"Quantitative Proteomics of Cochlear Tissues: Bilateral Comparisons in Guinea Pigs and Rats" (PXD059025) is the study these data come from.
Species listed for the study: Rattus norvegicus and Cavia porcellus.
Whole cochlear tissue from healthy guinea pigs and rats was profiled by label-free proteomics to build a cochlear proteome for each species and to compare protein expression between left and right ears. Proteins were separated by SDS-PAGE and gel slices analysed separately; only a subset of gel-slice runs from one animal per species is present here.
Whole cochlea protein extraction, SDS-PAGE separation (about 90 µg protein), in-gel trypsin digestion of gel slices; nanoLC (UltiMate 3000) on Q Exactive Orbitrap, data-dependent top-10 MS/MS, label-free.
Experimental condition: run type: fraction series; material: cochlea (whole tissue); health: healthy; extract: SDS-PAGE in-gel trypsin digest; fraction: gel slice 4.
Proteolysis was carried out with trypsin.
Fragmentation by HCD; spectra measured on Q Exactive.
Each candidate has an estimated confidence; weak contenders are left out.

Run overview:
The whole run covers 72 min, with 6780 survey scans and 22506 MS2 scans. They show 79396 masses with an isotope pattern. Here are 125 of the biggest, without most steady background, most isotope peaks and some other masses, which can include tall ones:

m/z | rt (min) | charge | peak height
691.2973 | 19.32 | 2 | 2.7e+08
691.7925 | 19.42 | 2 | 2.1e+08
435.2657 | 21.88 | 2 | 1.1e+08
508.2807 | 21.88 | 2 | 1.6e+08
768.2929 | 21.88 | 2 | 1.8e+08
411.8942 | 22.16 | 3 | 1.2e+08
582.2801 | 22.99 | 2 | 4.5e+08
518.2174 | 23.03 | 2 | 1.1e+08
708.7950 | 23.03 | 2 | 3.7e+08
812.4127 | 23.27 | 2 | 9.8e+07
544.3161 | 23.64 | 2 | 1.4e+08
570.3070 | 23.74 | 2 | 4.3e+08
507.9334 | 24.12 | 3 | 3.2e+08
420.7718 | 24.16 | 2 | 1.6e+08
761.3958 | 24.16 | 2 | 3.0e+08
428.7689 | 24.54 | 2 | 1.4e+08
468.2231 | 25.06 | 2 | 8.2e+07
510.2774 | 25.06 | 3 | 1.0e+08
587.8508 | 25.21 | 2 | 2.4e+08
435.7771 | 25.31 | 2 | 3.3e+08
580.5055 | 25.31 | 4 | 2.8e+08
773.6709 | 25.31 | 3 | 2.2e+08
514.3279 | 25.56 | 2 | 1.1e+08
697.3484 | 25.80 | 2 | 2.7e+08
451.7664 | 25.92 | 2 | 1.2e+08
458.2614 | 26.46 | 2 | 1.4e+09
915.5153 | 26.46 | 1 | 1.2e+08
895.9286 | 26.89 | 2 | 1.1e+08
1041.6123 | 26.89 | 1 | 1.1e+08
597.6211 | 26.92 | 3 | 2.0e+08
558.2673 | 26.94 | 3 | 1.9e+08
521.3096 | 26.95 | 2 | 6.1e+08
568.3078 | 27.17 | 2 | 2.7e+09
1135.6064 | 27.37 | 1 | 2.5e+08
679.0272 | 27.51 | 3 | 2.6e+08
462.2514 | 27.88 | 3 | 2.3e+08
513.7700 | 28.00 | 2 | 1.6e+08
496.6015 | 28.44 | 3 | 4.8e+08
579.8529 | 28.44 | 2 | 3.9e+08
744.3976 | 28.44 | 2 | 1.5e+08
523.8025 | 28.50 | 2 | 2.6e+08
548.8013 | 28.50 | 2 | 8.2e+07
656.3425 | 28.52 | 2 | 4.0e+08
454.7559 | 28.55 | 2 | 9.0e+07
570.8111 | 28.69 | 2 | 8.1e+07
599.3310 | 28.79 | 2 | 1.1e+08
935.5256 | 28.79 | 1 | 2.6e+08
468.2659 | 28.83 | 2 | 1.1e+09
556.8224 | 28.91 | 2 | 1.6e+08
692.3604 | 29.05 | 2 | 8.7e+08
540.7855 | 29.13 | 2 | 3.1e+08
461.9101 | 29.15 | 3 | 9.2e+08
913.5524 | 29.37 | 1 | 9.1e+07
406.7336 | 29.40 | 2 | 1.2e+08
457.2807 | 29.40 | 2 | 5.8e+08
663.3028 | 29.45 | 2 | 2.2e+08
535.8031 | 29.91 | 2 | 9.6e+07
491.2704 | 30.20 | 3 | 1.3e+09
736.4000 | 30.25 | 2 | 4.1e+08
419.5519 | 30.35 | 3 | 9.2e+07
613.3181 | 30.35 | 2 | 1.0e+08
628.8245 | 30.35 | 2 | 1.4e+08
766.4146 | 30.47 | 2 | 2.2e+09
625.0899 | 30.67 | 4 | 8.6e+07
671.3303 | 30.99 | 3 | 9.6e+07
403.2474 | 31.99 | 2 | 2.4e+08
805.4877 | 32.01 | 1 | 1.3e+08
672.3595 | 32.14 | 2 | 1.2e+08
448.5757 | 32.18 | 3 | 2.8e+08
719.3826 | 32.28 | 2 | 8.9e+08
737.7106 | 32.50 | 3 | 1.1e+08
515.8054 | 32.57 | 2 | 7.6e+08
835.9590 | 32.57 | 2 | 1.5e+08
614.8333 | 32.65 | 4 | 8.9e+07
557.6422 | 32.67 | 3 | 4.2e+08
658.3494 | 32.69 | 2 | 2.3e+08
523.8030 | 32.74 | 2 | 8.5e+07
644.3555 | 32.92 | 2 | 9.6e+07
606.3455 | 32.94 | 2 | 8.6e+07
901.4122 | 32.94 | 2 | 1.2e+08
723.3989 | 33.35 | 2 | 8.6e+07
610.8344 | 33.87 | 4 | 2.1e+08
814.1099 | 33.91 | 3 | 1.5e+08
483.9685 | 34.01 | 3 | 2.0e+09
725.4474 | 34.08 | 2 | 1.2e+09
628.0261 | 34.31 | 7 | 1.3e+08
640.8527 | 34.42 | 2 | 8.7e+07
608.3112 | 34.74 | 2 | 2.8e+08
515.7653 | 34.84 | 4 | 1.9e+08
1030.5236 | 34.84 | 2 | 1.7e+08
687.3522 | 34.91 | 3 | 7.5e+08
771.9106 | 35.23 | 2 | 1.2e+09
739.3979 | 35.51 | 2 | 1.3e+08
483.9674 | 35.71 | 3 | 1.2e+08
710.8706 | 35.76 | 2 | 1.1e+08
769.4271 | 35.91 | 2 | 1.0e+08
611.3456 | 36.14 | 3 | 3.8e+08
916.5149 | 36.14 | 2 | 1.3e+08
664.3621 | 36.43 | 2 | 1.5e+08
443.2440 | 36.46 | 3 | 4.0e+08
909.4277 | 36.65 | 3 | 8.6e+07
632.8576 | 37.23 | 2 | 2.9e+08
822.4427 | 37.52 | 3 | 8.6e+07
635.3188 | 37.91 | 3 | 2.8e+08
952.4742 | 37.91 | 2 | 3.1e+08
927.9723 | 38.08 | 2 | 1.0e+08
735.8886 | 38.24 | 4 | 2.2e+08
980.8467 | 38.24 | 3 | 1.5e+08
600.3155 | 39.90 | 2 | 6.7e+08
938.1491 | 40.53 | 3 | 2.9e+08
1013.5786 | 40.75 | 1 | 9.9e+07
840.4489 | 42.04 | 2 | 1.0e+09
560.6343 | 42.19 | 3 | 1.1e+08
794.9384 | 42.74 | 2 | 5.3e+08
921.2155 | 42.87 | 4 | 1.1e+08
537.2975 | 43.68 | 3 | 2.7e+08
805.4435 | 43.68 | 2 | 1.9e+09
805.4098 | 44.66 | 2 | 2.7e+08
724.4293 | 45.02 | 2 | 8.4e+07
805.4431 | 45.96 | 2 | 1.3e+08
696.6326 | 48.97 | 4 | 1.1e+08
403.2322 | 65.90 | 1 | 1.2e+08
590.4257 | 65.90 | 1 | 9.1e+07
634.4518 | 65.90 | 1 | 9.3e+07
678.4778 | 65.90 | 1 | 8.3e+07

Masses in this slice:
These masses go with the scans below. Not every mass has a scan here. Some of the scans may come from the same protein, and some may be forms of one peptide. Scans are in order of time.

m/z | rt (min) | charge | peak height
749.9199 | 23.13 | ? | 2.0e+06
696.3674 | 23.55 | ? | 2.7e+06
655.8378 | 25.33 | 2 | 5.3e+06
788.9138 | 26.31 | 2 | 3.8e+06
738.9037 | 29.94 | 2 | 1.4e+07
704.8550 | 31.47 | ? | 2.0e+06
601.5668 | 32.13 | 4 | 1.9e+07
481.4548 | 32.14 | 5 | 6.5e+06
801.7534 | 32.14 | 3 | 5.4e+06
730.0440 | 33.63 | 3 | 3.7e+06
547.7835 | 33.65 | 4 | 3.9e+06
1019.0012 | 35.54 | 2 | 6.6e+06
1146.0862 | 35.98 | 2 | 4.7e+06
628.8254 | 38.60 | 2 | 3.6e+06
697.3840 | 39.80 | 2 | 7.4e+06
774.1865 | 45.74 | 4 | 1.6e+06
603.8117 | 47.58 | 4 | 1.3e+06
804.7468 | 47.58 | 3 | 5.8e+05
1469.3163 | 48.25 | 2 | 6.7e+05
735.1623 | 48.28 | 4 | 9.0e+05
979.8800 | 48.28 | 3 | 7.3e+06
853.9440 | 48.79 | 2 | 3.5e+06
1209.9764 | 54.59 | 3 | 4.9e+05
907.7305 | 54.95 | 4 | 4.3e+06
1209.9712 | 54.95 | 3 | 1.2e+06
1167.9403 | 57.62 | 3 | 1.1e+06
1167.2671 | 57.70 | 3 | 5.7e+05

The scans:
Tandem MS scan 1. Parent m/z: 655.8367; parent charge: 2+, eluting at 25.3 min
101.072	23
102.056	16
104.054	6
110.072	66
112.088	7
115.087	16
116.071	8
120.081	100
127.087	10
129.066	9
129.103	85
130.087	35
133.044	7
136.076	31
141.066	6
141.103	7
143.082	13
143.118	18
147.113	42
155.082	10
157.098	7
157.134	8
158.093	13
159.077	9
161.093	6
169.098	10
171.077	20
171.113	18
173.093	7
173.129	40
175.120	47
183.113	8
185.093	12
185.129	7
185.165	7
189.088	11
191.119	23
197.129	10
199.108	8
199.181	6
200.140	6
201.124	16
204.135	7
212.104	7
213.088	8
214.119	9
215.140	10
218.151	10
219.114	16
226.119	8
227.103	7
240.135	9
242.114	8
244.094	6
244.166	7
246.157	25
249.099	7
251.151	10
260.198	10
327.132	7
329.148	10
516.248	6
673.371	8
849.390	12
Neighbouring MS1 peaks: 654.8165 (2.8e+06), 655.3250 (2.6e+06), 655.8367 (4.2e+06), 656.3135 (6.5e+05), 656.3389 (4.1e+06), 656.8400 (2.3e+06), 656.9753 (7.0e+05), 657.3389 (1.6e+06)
Fragment annotation:
ion	m/z
y1 +K	147.113
y2 +A	218.151
b2 +FA	219.114
y1-H2O	129.103
y1-NH3	130.087
y2-H2O	200.140
y2-NH3	201.124
a2	191.119
imm Q	101.072
imm M	104.054
imm H	110.072
imm F	120.081
imm Y	136.076
Proposed peptides:
  FATTMYQHLAK (90%)

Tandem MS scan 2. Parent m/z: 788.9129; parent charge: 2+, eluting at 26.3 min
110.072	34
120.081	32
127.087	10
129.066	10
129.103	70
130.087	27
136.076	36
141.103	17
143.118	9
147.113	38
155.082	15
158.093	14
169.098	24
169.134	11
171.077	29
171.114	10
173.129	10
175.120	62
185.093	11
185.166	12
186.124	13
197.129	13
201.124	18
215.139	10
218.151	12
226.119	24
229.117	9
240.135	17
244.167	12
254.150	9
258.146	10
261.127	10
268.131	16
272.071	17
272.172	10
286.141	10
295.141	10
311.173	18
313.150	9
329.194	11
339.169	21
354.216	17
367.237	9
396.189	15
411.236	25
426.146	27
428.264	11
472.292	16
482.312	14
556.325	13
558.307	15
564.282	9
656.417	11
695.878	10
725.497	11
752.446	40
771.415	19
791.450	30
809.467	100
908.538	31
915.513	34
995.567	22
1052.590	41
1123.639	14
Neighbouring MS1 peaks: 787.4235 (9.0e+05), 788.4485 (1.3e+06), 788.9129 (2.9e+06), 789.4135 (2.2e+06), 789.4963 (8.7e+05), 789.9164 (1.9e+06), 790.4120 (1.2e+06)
Fragment annotation:
ion	m/z
y1 +R	175.120
y11	995.567
y12 +G	1052.590
b2 +GP	155.082
y1-NH3	158.093
a2	127.087
Proposed peptides:
  GPPGESGAAGPSGPIGIR (50%)

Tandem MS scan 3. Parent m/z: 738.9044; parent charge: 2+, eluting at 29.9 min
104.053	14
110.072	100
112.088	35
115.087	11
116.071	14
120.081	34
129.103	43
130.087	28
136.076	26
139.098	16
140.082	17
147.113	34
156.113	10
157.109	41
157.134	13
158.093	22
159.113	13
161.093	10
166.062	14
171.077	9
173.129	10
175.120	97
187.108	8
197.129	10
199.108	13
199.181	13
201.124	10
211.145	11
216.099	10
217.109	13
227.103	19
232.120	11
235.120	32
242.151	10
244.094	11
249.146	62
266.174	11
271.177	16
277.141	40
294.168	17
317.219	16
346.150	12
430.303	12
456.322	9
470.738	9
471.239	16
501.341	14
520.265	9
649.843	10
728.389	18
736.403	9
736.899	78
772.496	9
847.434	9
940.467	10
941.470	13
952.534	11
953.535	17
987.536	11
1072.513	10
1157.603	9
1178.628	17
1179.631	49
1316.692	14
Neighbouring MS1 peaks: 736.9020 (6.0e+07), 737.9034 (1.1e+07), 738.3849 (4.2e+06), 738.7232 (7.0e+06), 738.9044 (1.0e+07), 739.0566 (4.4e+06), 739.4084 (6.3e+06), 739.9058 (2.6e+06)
Fragment annotation:
ion	m/z
y1 +K	147.113
y3 +GL	317.219
y4 +L	430.303
y5 +A	501.341
y8 +SAI	772.496
y1-H2O	129.103
y1-NH3	130.087
b2-H2O	171.077
a2	161.093
Proposed peptides:
  TSQDTTASAIALGLK (90%)

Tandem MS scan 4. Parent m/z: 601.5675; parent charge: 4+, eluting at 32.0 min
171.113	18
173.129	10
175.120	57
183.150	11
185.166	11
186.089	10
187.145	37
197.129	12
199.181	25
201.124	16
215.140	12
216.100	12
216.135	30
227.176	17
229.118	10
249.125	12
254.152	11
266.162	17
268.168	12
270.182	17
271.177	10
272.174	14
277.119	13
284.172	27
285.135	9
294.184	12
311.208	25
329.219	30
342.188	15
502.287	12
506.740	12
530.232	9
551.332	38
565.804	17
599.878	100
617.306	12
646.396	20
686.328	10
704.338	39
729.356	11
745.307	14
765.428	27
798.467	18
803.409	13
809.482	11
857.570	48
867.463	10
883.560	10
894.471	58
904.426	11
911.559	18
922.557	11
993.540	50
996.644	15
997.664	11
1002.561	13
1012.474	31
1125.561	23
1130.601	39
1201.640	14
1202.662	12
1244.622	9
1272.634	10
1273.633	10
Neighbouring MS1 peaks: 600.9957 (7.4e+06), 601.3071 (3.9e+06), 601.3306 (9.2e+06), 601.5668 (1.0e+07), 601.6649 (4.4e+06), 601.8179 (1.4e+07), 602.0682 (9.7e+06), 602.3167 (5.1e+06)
Fragment annotation:
ion	m/z
y2 +HK	284.172
y5 +DAF	617.306
y6 +S	704.338
y7 +V	803.409
b2 +SK	216.135
b3 +L	329.219
y2-H2O	266.162
y6-H2O	686.328
b3-H2O	311.208
Proposed peptides:
  SKLPGITADGREDLFVSDAFHK (90%)

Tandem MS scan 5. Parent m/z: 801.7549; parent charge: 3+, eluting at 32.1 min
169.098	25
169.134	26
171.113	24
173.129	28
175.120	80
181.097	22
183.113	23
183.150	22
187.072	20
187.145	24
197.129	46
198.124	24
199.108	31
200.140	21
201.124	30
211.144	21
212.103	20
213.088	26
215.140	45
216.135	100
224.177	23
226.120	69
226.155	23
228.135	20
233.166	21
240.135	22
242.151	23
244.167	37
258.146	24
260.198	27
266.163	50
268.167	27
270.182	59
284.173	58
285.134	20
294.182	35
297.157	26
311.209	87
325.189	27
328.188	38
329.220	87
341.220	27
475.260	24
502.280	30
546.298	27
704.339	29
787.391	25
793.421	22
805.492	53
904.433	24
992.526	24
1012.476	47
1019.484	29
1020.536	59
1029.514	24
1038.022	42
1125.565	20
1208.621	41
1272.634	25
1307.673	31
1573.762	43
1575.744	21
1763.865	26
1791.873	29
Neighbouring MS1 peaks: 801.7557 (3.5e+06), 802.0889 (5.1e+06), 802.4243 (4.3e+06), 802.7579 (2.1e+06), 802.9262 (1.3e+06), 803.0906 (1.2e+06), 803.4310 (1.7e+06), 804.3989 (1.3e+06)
Same neutral mass as scan 4, in a different charge state and at about the same time. Recurring here: that scan's b2, b3, y2 and y6.
Fragment annotation:
ion	m/z
y2 +HK	284.173
y4 +AF	502.280
y6 +SD	704.339
y16^2	904.433
y19^2 +PGI	1038.022
b2 +SK	216.135
b3 +L	329.220
b5^2 +PG	242.151
y2-H2O	266.163
b2-H2O	198.124
b2-NH3	199.108
b3-H2O	311.209
b12-NH3	1208.621
internal-LPG	268.167
internal-DLFV	475.260
Proposed peptides:
  SKLPGITADGREDLFVSDAFHK (90%)

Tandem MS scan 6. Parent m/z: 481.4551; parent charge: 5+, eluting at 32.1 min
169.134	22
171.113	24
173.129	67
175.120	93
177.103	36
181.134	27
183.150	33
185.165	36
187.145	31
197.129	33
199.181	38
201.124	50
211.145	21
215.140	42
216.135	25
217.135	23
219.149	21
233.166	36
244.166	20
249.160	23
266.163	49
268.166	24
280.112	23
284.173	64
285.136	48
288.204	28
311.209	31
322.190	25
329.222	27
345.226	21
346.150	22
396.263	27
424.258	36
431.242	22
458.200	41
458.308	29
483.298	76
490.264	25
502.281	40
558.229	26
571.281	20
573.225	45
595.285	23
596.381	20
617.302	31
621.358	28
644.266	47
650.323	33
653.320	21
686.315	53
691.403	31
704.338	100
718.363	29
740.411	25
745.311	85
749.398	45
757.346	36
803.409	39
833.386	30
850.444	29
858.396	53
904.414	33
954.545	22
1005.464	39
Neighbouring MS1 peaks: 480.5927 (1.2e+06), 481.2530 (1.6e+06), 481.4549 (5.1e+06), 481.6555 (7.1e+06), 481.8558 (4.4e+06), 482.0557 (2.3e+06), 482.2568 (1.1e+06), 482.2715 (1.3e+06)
Same neutral mass as scan 4, at another charge and at about the same time. Shared peaks include scan 4's b2, b3, y2, y5, y6 and y7.
Fragment annotation:
ion	m/z
y2 +HK	284.173
y3 +F	431.242
y4 +A	502.281
y5 +D	617.302
y6 +S	704.338
y7 +V	803.409
b2 +SK	216.135
b3 +L	329.222
b5 +PG	483.298
b6 +I	596.381
b16^2	850.444
y2-H2O	266.163
b3-H2O	311.209
internal-LPG	268.166
internal-KLPG	396.263
internal-DGRE	458.200
Proposed peptides:
  SKLPGITADGREDLFVSDAFHK (90%)

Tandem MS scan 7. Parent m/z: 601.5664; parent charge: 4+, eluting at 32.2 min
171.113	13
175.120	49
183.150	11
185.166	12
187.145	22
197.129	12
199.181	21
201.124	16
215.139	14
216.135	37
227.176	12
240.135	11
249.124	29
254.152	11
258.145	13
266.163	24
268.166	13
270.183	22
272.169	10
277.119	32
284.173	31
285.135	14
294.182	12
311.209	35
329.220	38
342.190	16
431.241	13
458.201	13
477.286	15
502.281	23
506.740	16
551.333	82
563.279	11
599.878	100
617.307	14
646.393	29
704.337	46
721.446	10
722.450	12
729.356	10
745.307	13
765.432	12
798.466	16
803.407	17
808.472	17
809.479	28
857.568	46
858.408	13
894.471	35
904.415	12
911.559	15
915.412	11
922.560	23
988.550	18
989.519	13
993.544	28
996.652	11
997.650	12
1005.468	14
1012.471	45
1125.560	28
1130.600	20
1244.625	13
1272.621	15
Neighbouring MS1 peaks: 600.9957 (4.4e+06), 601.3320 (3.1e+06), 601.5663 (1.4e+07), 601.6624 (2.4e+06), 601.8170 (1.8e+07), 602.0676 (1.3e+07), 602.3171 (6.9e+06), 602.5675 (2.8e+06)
The same neutral mass as scan 6, in a different charge state and at about the same time. Shared peaks include scan 6's b2, b3, y2, y3, y4, y5, y6 and y7.
Fragment annotation:
ion	m/z
y2 +HK	284.173
y3 +F	431.241
y4 +A	502.281
y5 +D	617.307
y6 +S	704.337
y7 +V	803.407
b2 +SK	216.135
b3 +L	329.220
y2-H2O	266.163
b3-H2O	311.209
Proposed peptides:
  SKLPGITADGREDLFVSDAFHK (90%)

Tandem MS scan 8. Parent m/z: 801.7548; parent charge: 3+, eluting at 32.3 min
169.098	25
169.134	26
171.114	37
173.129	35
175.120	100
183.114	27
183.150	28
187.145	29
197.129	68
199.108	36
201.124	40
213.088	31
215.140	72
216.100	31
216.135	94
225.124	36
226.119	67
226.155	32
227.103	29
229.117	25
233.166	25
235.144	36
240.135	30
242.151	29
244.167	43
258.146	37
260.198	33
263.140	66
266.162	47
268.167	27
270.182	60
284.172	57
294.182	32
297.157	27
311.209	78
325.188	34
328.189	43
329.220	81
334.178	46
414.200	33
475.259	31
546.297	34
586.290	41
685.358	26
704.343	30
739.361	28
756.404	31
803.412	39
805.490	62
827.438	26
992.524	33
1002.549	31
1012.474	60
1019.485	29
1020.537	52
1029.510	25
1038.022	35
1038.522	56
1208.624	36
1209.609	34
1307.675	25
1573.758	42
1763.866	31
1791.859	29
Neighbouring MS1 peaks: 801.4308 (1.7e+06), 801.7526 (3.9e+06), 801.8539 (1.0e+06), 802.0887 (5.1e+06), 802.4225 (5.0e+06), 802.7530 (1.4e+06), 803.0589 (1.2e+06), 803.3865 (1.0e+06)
Same precursor as scan 5 and at about the same time. Recurring here: scan 5's b2, b3, b5^2, y2, y6 and y19^2.
Fragment annotation:
ion	m/z
y2 +HK	284.172
y6	704.343
y7 +V	803.412
y19^2	1038.022
b2 +SK	216.135
b3 +L	329.220
b5^2 +PG	242.151
y2-H2O	266.162
y19-NH3^2	1029.510
b2-NH3	199.108
b3-H2O	311.209
b12-NH3	1208.624
internal-LPG	268.167
internal-FVS	334.178
internal-DLFV	475.259
y19^2 isotope	1038.522
Proposed peptides:
  SKLPGITADGREDLFVSDAFHK (90%)

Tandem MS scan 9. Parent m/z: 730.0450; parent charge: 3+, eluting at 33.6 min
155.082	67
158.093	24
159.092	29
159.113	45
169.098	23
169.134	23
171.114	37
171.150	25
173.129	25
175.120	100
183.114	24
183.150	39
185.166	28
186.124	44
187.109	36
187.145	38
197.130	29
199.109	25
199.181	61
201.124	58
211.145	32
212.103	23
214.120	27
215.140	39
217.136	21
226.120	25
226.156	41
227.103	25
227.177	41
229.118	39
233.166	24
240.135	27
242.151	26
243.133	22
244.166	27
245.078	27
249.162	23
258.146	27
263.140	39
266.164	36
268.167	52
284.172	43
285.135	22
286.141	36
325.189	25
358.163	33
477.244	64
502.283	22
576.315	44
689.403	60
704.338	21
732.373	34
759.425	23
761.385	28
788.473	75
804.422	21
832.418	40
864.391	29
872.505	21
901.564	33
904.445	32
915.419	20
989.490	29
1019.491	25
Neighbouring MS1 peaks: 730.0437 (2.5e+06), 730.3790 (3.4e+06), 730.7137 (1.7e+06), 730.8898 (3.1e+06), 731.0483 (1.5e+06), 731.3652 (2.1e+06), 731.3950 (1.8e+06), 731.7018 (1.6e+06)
Compared with scan 7, the neutral mass is about 215.12 Da lighter. Shared peaks include scan 7's y2, y4 and y6.
Fragment annotation:
ion	m/z
y2 +HK	284.172
y4 +AF	502.283
y6 +SD	704.338
y12^2	732.373
y16^2	904.445
y18^2 +GI	989.490
b2 +LP	211.145
b3 +G	268.167
y2-H2O	266.164
y4-NH3^2	243.133
a2	183.150
Proposed peptides:
  LPGITADGREDLFVSDAFHK (90%)

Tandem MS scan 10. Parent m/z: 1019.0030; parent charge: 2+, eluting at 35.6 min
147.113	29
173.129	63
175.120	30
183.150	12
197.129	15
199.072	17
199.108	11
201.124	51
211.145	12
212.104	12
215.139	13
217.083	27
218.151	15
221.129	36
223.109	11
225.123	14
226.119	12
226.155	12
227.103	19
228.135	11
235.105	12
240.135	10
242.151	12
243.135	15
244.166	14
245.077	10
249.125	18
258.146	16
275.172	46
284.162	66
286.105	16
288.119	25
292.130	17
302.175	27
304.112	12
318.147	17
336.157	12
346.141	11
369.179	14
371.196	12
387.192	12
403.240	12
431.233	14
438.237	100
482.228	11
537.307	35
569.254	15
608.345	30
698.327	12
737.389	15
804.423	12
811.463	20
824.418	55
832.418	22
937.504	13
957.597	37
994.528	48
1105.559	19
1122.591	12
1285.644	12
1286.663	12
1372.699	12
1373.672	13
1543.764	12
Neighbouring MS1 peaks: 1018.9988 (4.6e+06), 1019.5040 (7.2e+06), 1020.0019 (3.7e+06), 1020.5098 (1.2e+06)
Fragment annotation:
ion	m/z
y1 +K	147.113
y2 +A	218.151
y3 +G	275.172
y4 +Y	438.237
y5 +V	537.307
y6 +A	608.345
y7 +E	737.389
y8 +S	824.418
y9 +I	937.504
y10 +G	994.528
y11 +Q	1122.591
y12 +Y	1285.644
y13 +S	1372.699
b2 +SL	201.124
b3 +T	302.175
y3-NH3	258.146
y11-NH3	1105.559
b3-H2O	284.162
b4-H2O	431.233
a2	173.129
internal-LT-H2O	197.129
internal-SE-H2O	199.072
internal-LT	215.139
internal-SE	217.083
internal-TF-CO	221.129
internal-TF	249.125
internal-SEA	288.119
internal-YQ	292.130
internal-TFS-H2O	318.147
internal-TFS	336.157
internal-GISE	387.192
Proposed peptides:
  SLTFSESYQGISEAVYGAK (99%)

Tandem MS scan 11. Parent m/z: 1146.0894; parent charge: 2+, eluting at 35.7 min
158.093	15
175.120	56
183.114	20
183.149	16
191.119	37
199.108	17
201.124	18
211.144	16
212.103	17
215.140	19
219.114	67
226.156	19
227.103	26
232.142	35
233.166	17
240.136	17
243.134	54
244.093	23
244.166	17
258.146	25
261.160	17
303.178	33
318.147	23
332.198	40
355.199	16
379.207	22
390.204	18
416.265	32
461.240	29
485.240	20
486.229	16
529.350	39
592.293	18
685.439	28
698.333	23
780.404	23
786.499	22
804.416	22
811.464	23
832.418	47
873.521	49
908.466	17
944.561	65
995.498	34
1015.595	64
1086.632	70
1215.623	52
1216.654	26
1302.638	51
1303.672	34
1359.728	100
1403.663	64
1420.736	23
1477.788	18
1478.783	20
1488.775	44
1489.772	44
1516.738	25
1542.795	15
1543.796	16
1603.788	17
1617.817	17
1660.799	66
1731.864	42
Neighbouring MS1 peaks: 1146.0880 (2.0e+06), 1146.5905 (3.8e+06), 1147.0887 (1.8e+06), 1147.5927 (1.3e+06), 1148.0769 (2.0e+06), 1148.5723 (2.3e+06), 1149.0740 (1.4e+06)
Fragment annotation:
ion	m/z
y1 +R	175.120
y2 +G	232.142
y3 +A	303.178
y4 +L	416.265
y5 +L	529.350
y7 +GV	685.439
y9 +ST	873.521
y10 +A	944.561
y11 +A	1015.595
y12 +A	1086.632
y15 +GSE	1359.728
y16 +E	1488.775
y17 +E	1617.817
y18 +N	1731.864
b2 +AF	219.114
b3 +L	332.198
b4 +E	461.240
y1-NH3	158.093
a2	191.119
internal-LE-CO	215.140
internal-FL-CO	233.166
internal-TGV-H2O	240.136
internal-LE	243.134
internal-NE	244.093
internal-TGV	258.146
internal-FL	261.160
internal-FLE	390.204
y16 isotope	1489.772
Proposed peptides:
  AFLEVNEEGSEAAASTGVLLAGR (99%)

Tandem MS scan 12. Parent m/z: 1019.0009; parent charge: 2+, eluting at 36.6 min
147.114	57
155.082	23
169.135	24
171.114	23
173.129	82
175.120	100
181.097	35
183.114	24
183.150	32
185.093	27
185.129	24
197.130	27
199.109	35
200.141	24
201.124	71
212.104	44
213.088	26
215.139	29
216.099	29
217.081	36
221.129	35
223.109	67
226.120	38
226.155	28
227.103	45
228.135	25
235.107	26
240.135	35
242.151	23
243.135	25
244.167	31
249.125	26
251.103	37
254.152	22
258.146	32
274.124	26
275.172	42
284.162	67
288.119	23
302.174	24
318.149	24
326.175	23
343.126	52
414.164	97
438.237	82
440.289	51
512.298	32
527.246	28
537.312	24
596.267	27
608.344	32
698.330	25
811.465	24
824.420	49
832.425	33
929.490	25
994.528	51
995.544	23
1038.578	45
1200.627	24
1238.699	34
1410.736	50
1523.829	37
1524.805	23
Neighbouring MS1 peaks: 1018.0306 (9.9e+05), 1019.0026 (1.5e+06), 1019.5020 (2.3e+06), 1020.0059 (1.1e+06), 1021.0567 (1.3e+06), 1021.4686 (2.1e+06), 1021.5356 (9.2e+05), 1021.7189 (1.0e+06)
The same precursor as scan 10. Recurring here: scan 10's b3, y1, y3, y4, y5, y6, y8 and y10.
Fragment annotation:
ion	m/z
y1 +K	147.114
y3 +GA	275.172
y4 +Y	438.237
y5 +V	537.312
y6 +A	608.344
y8 +SE	824.420
y10 +GI	994.528
b2 +SL	201.124
b3 +T	302.174
y2-H2O	200.141
y3-NH3	258.146
b2-H2O	183.114
b3-H2O	284.162
a2	173.129
internal-SEA	288.119
Proposed peptides:
  SLTFSESYQGISEAVYGAK (99%)

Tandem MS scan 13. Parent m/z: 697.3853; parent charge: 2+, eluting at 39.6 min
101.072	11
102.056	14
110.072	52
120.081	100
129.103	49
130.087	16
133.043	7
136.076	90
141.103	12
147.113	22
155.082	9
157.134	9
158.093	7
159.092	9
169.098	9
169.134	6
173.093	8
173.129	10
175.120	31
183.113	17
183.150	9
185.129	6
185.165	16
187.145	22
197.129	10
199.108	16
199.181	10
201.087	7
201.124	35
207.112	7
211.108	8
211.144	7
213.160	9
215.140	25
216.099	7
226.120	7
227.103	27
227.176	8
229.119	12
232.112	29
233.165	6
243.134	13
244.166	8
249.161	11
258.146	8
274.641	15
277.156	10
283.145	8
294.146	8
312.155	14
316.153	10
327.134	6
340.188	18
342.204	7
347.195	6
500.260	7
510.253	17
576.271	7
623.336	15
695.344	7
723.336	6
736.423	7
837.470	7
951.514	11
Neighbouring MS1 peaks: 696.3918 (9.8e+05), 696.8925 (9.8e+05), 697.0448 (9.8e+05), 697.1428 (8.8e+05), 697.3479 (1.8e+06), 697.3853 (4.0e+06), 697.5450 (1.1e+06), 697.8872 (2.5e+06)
Fragment annotation:
ion	m/z
y1 +R	175.120
y4 +FMG	510.253
y5 +I	623.336
y6 +I	736.423
y7 +T	837.470
y8 +N	951.514
b2 +EV	229.119
y1-NH3	158.093
b2-H2O	211.108
b3-H2O	312.155
a1	102.056
a2	201.124
imm F	120.081
Proposed peptides:
  EVTLNTIIFMGR (99%)

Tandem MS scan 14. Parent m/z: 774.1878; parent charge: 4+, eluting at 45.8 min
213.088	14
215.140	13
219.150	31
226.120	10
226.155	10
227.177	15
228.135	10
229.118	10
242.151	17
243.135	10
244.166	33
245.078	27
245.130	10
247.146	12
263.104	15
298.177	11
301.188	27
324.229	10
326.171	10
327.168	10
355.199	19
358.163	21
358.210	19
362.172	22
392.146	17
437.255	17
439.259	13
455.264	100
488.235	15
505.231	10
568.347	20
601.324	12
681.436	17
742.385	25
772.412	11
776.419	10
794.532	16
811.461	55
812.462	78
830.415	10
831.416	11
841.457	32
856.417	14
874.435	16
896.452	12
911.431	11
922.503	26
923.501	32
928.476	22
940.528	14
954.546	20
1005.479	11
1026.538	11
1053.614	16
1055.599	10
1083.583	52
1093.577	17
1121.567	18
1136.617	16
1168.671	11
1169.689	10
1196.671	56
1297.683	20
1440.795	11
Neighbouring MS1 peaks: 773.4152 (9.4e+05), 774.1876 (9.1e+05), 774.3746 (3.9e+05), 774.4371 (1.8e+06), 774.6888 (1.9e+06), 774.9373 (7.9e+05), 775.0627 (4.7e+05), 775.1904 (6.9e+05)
Fragment annotation:
ion	m/z
y3 +PGK	301.188
y4 +G	358.210
y5 +P	455.264
y5^2	228.135
y6 +L	568.347
y7 +I	681.436
b7	742.385
b8 +V	841.457
b9 +L	954.546
b10 +E	1083.583
b11 +L	1196.671
b13 +PF	1440.795
a11	1168.671
internal-ILP	324.229
Proposed peptides:
  RVAEGTQVLELPFKGVDITM[Oxidation]VLILPGPGK (90%)

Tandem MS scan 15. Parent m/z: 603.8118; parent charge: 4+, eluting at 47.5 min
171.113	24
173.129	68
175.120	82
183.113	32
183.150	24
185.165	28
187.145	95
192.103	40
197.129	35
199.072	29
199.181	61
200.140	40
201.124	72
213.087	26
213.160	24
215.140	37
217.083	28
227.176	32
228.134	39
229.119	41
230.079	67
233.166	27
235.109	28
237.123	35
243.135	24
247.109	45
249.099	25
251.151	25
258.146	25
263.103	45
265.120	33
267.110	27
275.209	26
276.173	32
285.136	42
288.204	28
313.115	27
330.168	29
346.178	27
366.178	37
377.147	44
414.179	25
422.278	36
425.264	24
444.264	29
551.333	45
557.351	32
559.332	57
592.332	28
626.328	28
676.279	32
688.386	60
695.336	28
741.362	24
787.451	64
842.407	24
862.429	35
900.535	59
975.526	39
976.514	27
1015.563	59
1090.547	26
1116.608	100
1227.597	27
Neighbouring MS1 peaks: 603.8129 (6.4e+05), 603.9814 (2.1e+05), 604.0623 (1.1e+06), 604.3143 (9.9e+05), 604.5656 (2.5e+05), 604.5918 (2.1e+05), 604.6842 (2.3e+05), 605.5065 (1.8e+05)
Fragment annotation:
ion	m/z
y2 +KK	275.209
y3 +F	422.278
y4 +H	559.332
y5 +E	688.386
y6 +V	787.451
y7 +L	900.535
y8 +D	1015.563
y9 +T	1116.608
b2 +YT	265.120
b2-H2O	247.109
b3-H2O	346.178
a2	237.123
internal-TVG	258.146
internal-SEI	330.168
internal-VEH	366.178
internal-FDN	377.147
internal-EHF	414.179
Proposed peptides:
  YTVGGSEIFDNLTDLVEHFKK (90%)

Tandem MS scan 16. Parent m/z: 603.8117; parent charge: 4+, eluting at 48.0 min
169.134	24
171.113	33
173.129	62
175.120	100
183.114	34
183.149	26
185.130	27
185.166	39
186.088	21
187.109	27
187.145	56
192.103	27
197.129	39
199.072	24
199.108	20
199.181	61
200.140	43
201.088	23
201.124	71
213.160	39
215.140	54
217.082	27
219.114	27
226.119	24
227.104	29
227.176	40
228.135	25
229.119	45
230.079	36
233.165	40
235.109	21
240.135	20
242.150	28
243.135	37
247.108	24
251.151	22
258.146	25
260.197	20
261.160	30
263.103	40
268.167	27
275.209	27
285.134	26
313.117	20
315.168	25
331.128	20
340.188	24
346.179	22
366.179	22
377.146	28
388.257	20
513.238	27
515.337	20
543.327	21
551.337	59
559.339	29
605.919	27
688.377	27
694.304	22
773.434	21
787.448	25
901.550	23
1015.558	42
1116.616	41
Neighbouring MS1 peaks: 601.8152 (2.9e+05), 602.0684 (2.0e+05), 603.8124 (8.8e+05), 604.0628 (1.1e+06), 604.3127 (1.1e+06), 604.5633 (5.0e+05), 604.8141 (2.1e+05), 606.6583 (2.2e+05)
The same precursor as scan 15. The peaks in common include scan 15's y2, y4, y5, y6, y8 and y9.
Fragment annotation:
ion	m/z
y2 +KK	275.209
y4 +HF	559.339
y5 +E	688.377
y6 +V	787.448
y8 +DL	1015.558
y9 +T	1116.616
b7	694.304
b2-H2O	247.108
b3-H2O	346.179
Proposed peptides:
  YTVGGSEIFDNLTDLVEHFKK (90%)

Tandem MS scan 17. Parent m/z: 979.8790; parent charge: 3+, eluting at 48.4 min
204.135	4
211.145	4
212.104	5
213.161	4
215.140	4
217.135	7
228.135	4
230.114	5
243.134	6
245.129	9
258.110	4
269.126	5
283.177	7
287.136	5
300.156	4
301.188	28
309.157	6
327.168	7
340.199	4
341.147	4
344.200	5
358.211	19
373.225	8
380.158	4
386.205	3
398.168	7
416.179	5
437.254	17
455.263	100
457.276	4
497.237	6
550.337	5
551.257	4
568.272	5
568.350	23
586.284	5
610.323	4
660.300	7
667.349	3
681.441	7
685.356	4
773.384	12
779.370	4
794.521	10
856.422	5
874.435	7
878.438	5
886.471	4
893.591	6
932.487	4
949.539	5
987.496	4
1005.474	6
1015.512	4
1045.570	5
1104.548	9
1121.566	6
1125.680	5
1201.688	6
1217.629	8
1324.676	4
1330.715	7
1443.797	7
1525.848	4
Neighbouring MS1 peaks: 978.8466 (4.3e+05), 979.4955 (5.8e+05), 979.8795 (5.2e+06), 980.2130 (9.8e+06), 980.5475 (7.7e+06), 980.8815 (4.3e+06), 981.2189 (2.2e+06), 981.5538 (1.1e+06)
Compared with scan 14, this peptide measures about 156.11 Da lighter. Recurring here: scan 14's y3, y4, y5, y5^2, y6 and y7. Moved by the same mass: scan 14's b7 to 586.284 (b6 here), b8 to 685.356 (b7 here).
Fragment annotation:
ion	m/z
y2 +GK	204.135
y3 +P	301.188
y4 +G	358.211
y5 +P	455.263
y5^2	228.135
y6 +L	568.350
y7 +I	681.441
y8 +L	794.521
y9 +V	893.591
y15	1525.848
y18^2 +PFK	949.539
b3 +VAE	300.156
b6 +GTQ	586.284
b7 +V	685.356
y3-H2O	283.177
y4-H2O	340.199
b6-H2O	568.272
b7-H2O	667.349
internal-LP	211.145
internal-GPG	212.104
internal-VL	213.161
internal-IT	215.140
internal-PF-CO	217.135
internal-TQ	230.114
internal-LE	243.134
internal-PF	245.129
internal-AEG	258.110
internal-GTQ-H2O	269.126
internal-GTQ	287.136
internal-PGPG	309.157
internal-PFK	373.225
internal-GTQV	386.205
internal-EGTQ	416.179
Proposed peptides:
  VAEGTQVLELPFKGVDITM[Oxidation]VLILPGPGK (90%)

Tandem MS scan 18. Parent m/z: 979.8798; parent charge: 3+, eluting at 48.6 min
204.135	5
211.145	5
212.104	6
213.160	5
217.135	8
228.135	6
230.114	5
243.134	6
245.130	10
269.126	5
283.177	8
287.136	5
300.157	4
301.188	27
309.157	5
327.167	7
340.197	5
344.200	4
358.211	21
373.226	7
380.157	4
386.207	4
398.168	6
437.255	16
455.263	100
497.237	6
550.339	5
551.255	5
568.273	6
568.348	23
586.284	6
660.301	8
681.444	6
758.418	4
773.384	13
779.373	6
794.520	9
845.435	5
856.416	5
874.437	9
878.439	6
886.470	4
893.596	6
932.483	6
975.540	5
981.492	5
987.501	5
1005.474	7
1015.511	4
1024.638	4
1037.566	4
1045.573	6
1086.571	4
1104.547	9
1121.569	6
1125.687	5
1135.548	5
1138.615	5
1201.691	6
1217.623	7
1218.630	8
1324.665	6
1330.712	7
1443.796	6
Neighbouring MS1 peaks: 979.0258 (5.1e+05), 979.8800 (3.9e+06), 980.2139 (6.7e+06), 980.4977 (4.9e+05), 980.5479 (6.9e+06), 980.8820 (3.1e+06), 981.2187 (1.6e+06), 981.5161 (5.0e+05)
The same precursor as scan 17 and at about the same time. The peaks in common include that scan's b6, y2, y3, y4, y5, y5^2, y6 and y8.
Fragment annotation:
ion	m/z
y2 +GK	204.135
y3 +P	301.188
y4 +G	358.211
y5 +P	455.263
y5^2	228.135
y6 +L	568.348
y8 +LI	794.520
b3 +VAE	300.157
b6 +GTQ	586.284
y3-H2O	283.177
y4-H2O	340.197
b6-H2O	568.273
internal-GPG	212.104
internal-GTQ-H2O	269.126
internal-GTQ	287.136
internal-PGPG	309.157
internal-PFK	373.226
internal-GTQV	386.207
Proposed peptides:
  VAEGTQVLELPFKGVDITM[Oxidation]VLILPGPGK (85%)

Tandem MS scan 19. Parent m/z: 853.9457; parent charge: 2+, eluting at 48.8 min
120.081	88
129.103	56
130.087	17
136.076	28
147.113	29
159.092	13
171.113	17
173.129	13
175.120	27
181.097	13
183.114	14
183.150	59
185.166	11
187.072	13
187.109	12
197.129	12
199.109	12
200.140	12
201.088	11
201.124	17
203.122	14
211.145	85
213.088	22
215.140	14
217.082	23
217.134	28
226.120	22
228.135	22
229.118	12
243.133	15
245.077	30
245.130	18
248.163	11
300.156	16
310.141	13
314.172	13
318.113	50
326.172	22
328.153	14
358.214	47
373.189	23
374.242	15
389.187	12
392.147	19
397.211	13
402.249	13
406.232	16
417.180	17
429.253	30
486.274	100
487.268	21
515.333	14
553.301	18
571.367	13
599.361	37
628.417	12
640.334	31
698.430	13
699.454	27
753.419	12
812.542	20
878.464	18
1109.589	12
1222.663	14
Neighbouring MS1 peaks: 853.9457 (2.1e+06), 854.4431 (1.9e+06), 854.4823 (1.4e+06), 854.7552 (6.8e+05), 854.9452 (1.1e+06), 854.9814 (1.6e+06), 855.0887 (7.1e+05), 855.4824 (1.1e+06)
Fragment annotation:
ion	m/z
y1 +K	147.113
y3 +NI	374.242
y7	878.464
b2 +AD	187.072
b3 +M	318.113
b4 +V	417.180
y1-H2O	129.103
y1-NH3	130.087
a4	389.187
imm F	120.081
Proposed peptides:
  ADMVIEAVFEDLNIK (90%)

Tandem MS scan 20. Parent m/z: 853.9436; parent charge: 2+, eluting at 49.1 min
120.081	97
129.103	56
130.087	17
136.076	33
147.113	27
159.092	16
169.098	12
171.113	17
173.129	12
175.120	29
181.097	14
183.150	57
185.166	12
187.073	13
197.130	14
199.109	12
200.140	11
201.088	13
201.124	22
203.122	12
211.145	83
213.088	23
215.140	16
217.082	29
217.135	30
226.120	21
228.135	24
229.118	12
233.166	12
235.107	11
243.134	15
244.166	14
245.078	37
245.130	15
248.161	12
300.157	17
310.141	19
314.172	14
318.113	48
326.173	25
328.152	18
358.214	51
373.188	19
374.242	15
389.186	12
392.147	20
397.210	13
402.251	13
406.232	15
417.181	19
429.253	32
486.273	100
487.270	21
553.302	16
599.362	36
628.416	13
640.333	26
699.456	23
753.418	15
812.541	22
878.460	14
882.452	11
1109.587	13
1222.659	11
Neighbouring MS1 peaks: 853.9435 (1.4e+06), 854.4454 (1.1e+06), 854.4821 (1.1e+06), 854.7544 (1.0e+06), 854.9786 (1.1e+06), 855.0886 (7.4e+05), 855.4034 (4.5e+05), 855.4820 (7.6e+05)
The same precursor as scan 19 and at about the same time. Shared peaks include scan 19's b2, b3, b4, y1, y3 and y7.
Fragment annotation:
ion	m/z
y1 +K	147.113
y3 +NI	374.242
y7	878.460
b2 +AD	187.073
b3 +M	318.113
b4 +V	417.181
y1-H2O	129.103
y1-NH3	130.087
a4	389.186
imm F	120.081
Proposed peptides:
  ADMVIEAVFEDLNIK (90%)

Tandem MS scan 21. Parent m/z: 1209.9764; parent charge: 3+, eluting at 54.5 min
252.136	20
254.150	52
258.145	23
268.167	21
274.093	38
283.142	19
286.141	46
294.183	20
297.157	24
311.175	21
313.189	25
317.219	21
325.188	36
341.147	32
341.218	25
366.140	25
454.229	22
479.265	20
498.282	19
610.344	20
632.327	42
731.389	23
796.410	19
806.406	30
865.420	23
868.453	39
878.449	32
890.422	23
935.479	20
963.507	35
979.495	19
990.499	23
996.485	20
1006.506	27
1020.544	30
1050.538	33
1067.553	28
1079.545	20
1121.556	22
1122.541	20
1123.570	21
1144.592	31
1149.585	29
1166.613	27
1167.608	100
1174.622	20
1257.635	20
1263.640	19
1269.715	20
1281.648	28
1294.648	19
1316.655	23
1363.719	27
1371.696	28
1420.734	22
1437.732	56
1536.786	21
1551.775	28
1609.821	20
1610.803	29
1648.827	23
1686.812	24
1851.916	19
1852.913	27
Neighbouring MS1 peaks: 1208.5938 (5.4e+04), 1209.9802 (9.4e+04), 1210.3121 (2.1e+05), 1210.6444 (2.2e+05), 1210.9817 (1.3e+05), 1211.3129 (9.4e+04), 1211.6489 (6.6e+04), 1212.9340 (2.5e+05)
Fragment annotation:
ion	m/z
y3 +LGK	317.219
y6 +AED	632.327
y7 +V	731.389
y8 +H	868.453
y10 +AQ	1067.553
y11 +V	1166.613
y12 +D	1281.648
y14 +GV	1437.732
y15 +V	1536.786
y18 +ADE	1851.916
b9	963.507
b10 +G	1020.544
b11 +F	1167.608
b13 +PV	1363.719
b14 +G	1420.734
b27^2	1316.655
y9-NH3	979.495
y10-NH3	1050.538
y12-H2O	1263.640
y16-NH3	1648.827
b11-H2O	1149.585
b28-H2O^2	1371.696
internal-PVG	254.150
internal-EVG	286.141
internal-PVGA	325.188
y18 isotope	1852.913
Proposed peptides:
  KLDSLTTGFGFPVGAATLADEVGVDVAQHVAEDLGK (90%)

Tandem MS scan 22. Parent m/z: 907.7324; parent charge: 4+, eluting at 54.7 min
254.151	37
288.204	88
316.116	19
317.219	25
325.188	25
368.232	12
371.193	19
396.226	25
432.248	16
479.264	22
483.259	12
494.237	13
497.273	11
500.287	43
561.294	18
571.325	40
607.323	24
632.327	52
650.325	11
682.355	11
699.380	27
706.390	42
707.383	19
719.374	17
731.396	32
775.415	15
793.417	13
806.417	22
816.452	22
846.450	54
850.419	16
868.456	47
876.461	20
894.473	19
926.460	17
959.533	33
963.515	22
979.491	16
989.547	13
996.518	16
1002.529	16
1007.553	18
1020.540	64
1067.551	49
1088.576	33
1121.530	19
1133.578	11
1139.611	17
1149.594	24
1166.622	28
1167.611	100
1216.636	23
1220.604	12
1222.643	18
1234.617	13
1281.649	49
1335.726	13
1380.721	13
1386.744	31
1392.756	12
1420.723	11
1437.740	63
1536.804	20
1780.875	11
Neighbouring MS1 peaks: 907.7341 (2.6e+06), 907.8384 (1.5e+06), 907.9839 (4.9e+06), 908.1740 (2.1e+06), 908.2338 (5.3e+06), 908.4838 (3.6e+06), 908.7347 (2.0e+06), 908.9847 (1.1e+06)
Same neutral mass as scan 21, at another charge and at about the same time. Shared peaks include that scan's y6, y7, y8, y10, y11, y12, y14 and y15.
Fragment annotation:
ion	m/z
y3 +LGK	317.219
y4 +D	432.248
y5 +E	561.294
y6 +A	632.327
y7 +V	731.396
y8 +H	868.456
y9 +Q	996.518
y10 +A	1067.551
y11 +V	1166.622
y12 +D	1281.649
y13 +V	1380.721
y14 +G	1437.740
y14^2	719.374
y15 +V	1536.804
y17 +DE	1780.875
y18^2 +A	926.460
b8	816.452
b9 +F	963.515
b10 +G	1020.540
b11 +F	1167.611
y9-NH3	979.491
b10-H2O	1002.529
b11-H2O	1149.594
a11	1139.611
internal-PVG	254.151
internal-ADE	316.116
internal-PVGA	325.188
internal-VGVD	371.193
internal-PVGAA	396.226
internal-PVGAAT	497.273
Proposed peptides:
  KLDSLTTGFGFPVGAATLADEVGVDVAQHVAEDLGK (90%)

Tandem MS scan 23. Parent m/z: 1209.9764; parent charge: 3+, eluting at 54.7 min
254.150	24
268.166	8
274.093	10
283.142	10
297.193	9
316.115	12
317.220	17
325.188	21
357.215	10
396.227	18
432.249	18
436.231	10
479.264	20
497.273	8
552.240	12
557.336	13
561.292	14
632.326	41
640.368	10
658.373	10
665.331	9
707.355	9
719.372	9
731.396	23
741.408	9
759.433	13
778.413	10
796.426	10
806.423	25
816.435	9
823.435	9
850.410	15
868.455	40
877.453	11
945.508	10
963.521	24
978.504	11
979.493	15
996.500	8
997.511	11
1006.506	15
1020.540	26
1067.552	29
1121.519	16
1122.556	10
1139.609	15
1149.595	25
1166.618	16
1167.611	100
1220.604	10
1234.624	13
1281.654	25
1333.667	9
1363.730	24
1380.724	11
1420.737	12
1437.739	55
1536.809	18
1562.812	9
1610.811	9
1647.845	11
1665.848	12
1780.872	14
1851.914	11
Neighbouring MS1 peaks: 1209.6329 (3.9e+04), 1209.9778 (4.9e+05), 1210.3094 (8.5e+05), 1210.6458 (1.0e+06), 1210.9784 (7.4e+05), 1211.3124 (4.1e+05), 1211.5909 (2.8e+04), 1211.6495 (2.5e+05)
Same precursor as scan 21 and at about the same time. Recurring here: scan 21's y7, y8, y10, y11, y12, y14, y15 and y18.
Fragment annotation:
ion	m/z
y3 +LGK	317.220
y4 +D	432.249
y5 +E	561.292
y6 +A	632.326
y7 +V	731.396
y8 +H	868.455
y9 +Q	996.500
y10 +A	1067.552
y11 +V	1166.618
y12 +D	1281.654
y13 +V	1380.724
y14 +G	1437.739
y14^2	719.372
y15 +V	1536.809
y16 +E	1665.848
y17 +D	1780.872
y18 +A	1851.914
b3 +KLD	357.215
b5 +SL	557.336
b6 +T	658.373
b7 +T	759.433
b9 +GF	963.521
b10 +G	1020.540
b11 +F	1167.611
b13 +PV	1363.730
b14 +G	1420.737
b16 +AA	1562.812
y9-H2O	978.504
y9-NH3	979.493
y16-H2O	1647.845
b6-H2O	640.368
b7-H2O	741.408
b9-H2O	945.508
b11-H2O	1149.595
b17-H2O^2	823.435
a11	1139.609
internal-PVG	254.150
internal-ADE	316.115
internal-PVGA	325.188
internal-PVGAA	396.227
internal-VAQH	436.231
internal-PVGAAT	497.273
Proposed peptides:
  KLDSLTTGFGFPVGAATLADEVGVDVAQHVAEDLGK (90%)

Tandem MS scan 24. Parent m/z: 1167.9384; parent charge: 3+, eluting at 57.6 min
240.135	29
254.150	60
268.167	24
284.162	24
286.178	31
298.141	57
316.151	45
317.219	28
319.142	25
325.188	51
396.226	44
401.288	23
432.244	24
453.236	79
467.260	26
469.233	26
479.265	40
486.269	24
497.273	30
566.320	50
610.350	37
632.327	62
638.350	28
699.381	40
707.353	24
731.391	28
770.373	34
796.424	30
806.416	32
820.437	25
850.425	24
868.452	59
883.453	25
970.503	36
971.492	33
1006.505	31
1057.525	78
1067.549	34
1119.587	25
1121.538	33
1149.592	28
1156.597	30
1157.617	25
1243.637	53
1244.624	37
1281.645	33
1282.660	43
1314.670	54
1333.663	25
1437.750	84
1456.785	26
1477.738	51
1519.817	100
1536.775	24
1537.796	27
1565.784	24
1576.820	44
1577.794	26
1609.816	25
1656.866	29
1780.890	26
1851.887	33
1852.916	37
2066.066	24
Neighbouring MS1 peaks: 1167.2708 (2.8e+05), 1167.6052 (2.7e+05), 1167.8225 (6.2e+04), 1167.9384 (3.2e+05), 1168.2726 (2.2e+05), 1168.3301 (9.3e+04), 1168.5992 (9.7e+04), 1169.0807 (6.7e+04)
Fragment annotation:
ion	m/z
y3 +LGK	317.219
y4 +D	432.244
y6 +AE	632.327
y7 +V	731.391
y8 +H	868.452
y10 +AQ	1067.549
y12 +DV	1281.645
y14 +GV	1437.750
y15 +V	1536.775
y17 +DE	1780.890
y18 +A	1851.887
y20 +TL	2066.066
b3 +LDS	316.151
y8-H2O	850.425
y11-NH3	1149.592
b3-H2O	298.141
internal-PVG	254.150
internal-ATL-H2O	268.167
internal-ATL	286.178
internal-PVGA	325.188
internal-PVGAA	396.226
internal-PVGAAT	497.273
Proposed peptides:
  LDSLTTGFGFPVGAATLADEVGVDVAQHVAEDLGK via the M+2 peak (90%)

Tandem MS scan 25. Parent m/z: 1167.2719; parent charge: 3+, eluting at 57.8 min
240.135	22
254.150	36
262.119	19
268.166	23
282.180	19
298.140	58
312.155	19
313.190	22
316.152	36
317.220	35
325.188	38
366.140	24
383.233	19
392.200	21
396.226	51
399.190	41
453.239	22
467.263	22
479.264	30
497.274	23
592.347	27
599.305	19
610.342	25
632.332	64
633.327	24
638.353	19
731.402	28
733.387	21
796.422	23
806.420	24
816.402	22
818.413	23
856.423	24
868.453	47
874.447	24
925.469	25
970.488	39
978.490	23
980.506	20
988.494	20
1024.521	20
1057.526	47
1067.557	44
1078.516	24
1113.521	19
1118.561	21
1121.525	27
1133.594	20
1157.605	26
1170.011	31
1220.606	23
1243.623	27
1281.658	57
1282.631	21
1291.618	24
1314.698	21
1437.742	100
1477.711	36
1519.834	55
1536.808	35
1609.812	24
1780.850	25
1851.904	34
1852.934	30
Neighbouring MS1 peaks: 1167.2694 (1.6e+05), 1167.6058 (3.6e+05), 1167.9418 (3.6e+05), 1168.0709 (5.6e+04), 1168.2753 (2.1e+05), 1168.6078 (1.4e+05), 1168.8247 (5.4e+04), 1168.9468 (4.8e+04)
Against scan 22, this peptide measures about 128.11 Da lighter. The peaks in common include scan 22's y6, y7, y8, y10, y12, y14, y15 and y17.
Fragment annotation:
ion	m/z
y3 +LGK	317.220
y6 +AED	632.332
y7 +V	731.402
y8 +H	868.453
y10 +AQ	1067.557
y12 +DV	1281.658
y14 +GV	1437.742
y15 +V	1536.808
y17 +DE	1780.850
y18 +A	1851.904
b3 +LDS	316.152
y9-H2O	978.490
y20-H2O^2	1024.521
b3-H2O	298.140
b9-H2O	874.447
b11-H2O	1118.561
internal-PVG	254.150
internal-GFG	262.119
internal-PVGA	325.188
internal-PVGAA	396.226
internal-PVGAAT	497.274
Proposed peptides:
  LDSLTTGFGFPVGAATLADEVGVDVAQHVAEDLGK (90%)

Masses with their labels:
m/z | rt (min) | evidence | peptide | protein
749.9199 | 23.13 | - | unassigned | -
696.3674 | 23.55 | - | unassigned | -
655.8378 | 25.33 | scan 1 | FATTMYQHLAK | Antithrombin-III (Q9WTT1)
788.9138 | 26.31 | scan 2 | GPPGESGAAGPSGPIGIR (only a guess) | Col1a2, if the peptide is right
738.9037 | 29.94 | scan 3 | TSQDTTASAIALGLK | HADHA
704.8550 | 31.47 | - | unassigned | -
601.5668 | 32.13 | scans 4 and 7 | SKLPGITADGREDLFVSDAFHK | Antithrombin-III (Q9WTT1)
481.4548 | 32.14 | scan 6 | SKLPGITADGREDLFVSDAFHK | Antithrombin-III (Q9WTT1)
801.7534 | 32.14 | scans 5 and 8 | SKLPGITADGREDLFVSDAFHK | Antithrombin-III (Q9WTT1)
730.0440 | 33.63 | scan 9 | LPGITADGREDLFVSDAFHK | Antithrombin-III (Q9WTT1)
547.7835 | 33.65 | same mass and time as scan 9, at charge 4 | LPGITADGREDLFVSDAFHK | Antithrombin-III (Q9WTT1)
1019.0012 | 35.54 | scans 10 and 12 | SLTFSESYQGISEAVYGAK | a variant or close relative of Antithrombin-III (Q9WTT1)
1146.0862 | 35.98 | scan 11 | AFLEVNEEGSEAAASTGVLLAGR | Antithrombin-III (Q9WTT1)
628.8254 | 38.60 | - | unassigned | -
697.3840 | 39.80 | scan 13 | EVTLNTIIFMGR | Antithrombin-III (Q9WTT1)
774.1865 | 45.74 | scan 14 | RVAEGTQVLELPFKGVDITM[Oxidation]VLILPGPGK | Antithrombin-III (Q9WTT1)
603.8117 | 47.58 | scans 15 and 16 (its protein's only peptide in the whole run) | YTVGGSEIFDNLTDLVEHFKK | PTPN6 (rests on one peptide)
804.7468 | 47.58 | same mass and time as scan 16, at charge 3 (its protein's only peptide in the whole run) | YTVGGSEIFDNLTDLVEHFKK | PTPN6 (rests on one peptide)
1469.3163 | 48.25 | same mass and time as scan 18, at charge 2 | VAEGTQVLELPFKGVDITM[Oxidation]VLILPGPGK | Antithrombin-III (Q9WTT1)
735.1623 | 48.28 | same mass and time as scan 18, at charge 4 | VAEGTQVLELPFKGVDITM[Oxidation]VLILPGPGK | Antithrombin-III (Q9WTT1)
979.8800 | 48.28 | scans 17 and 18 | VAEGTQVLELPFKGVDITM[Oxidation]VLILPGPGK | Antithrombin-III (Q9WTT1)
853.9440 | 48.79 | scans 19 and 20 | ADMVIEAVFEDLNIK | HADHA
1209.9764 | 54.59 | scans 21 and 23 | KLDSLTTGFGFPVGAATLADEVGVDVAQHVAEDLGK | HADHA
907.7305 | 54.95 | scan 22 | KLDSLTTGFGFPVGAATLADEVGVDVAQHVAEDLGK | HADHA
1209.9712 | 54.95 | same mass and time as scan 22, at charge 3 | KLDSLTTGFGFPVGAATLADEVGVDVAQHVAEDLGK | HADHA
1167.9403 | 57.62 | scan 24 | LDSLTTGFGFPVGAATLADEVGVDVAQHVAEDLGK via the M+2 peak | HADHA
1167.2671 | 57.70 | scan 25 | LDSLTTGFGFPVGAATLADEVGVDVAQHVAEDLGK | HADHA

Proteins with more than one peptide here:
- Scans 1, 4, 5, 6, 7, 8, 9, 10, 11, 12, 13, 14, 17 and 18: 8 peptides of Antithrombin-III (Q9WTT1) or of its close relatives.
- Scans 3, 19, 20, 21, 22, 23, 24 and 25: 4 peptides of Trifunctional enzyme subunit alpha, mitochondrial (HADHA, H0V6P1). These scans cover residues 441-455, 517-531 and 570-605 of its 762 residues.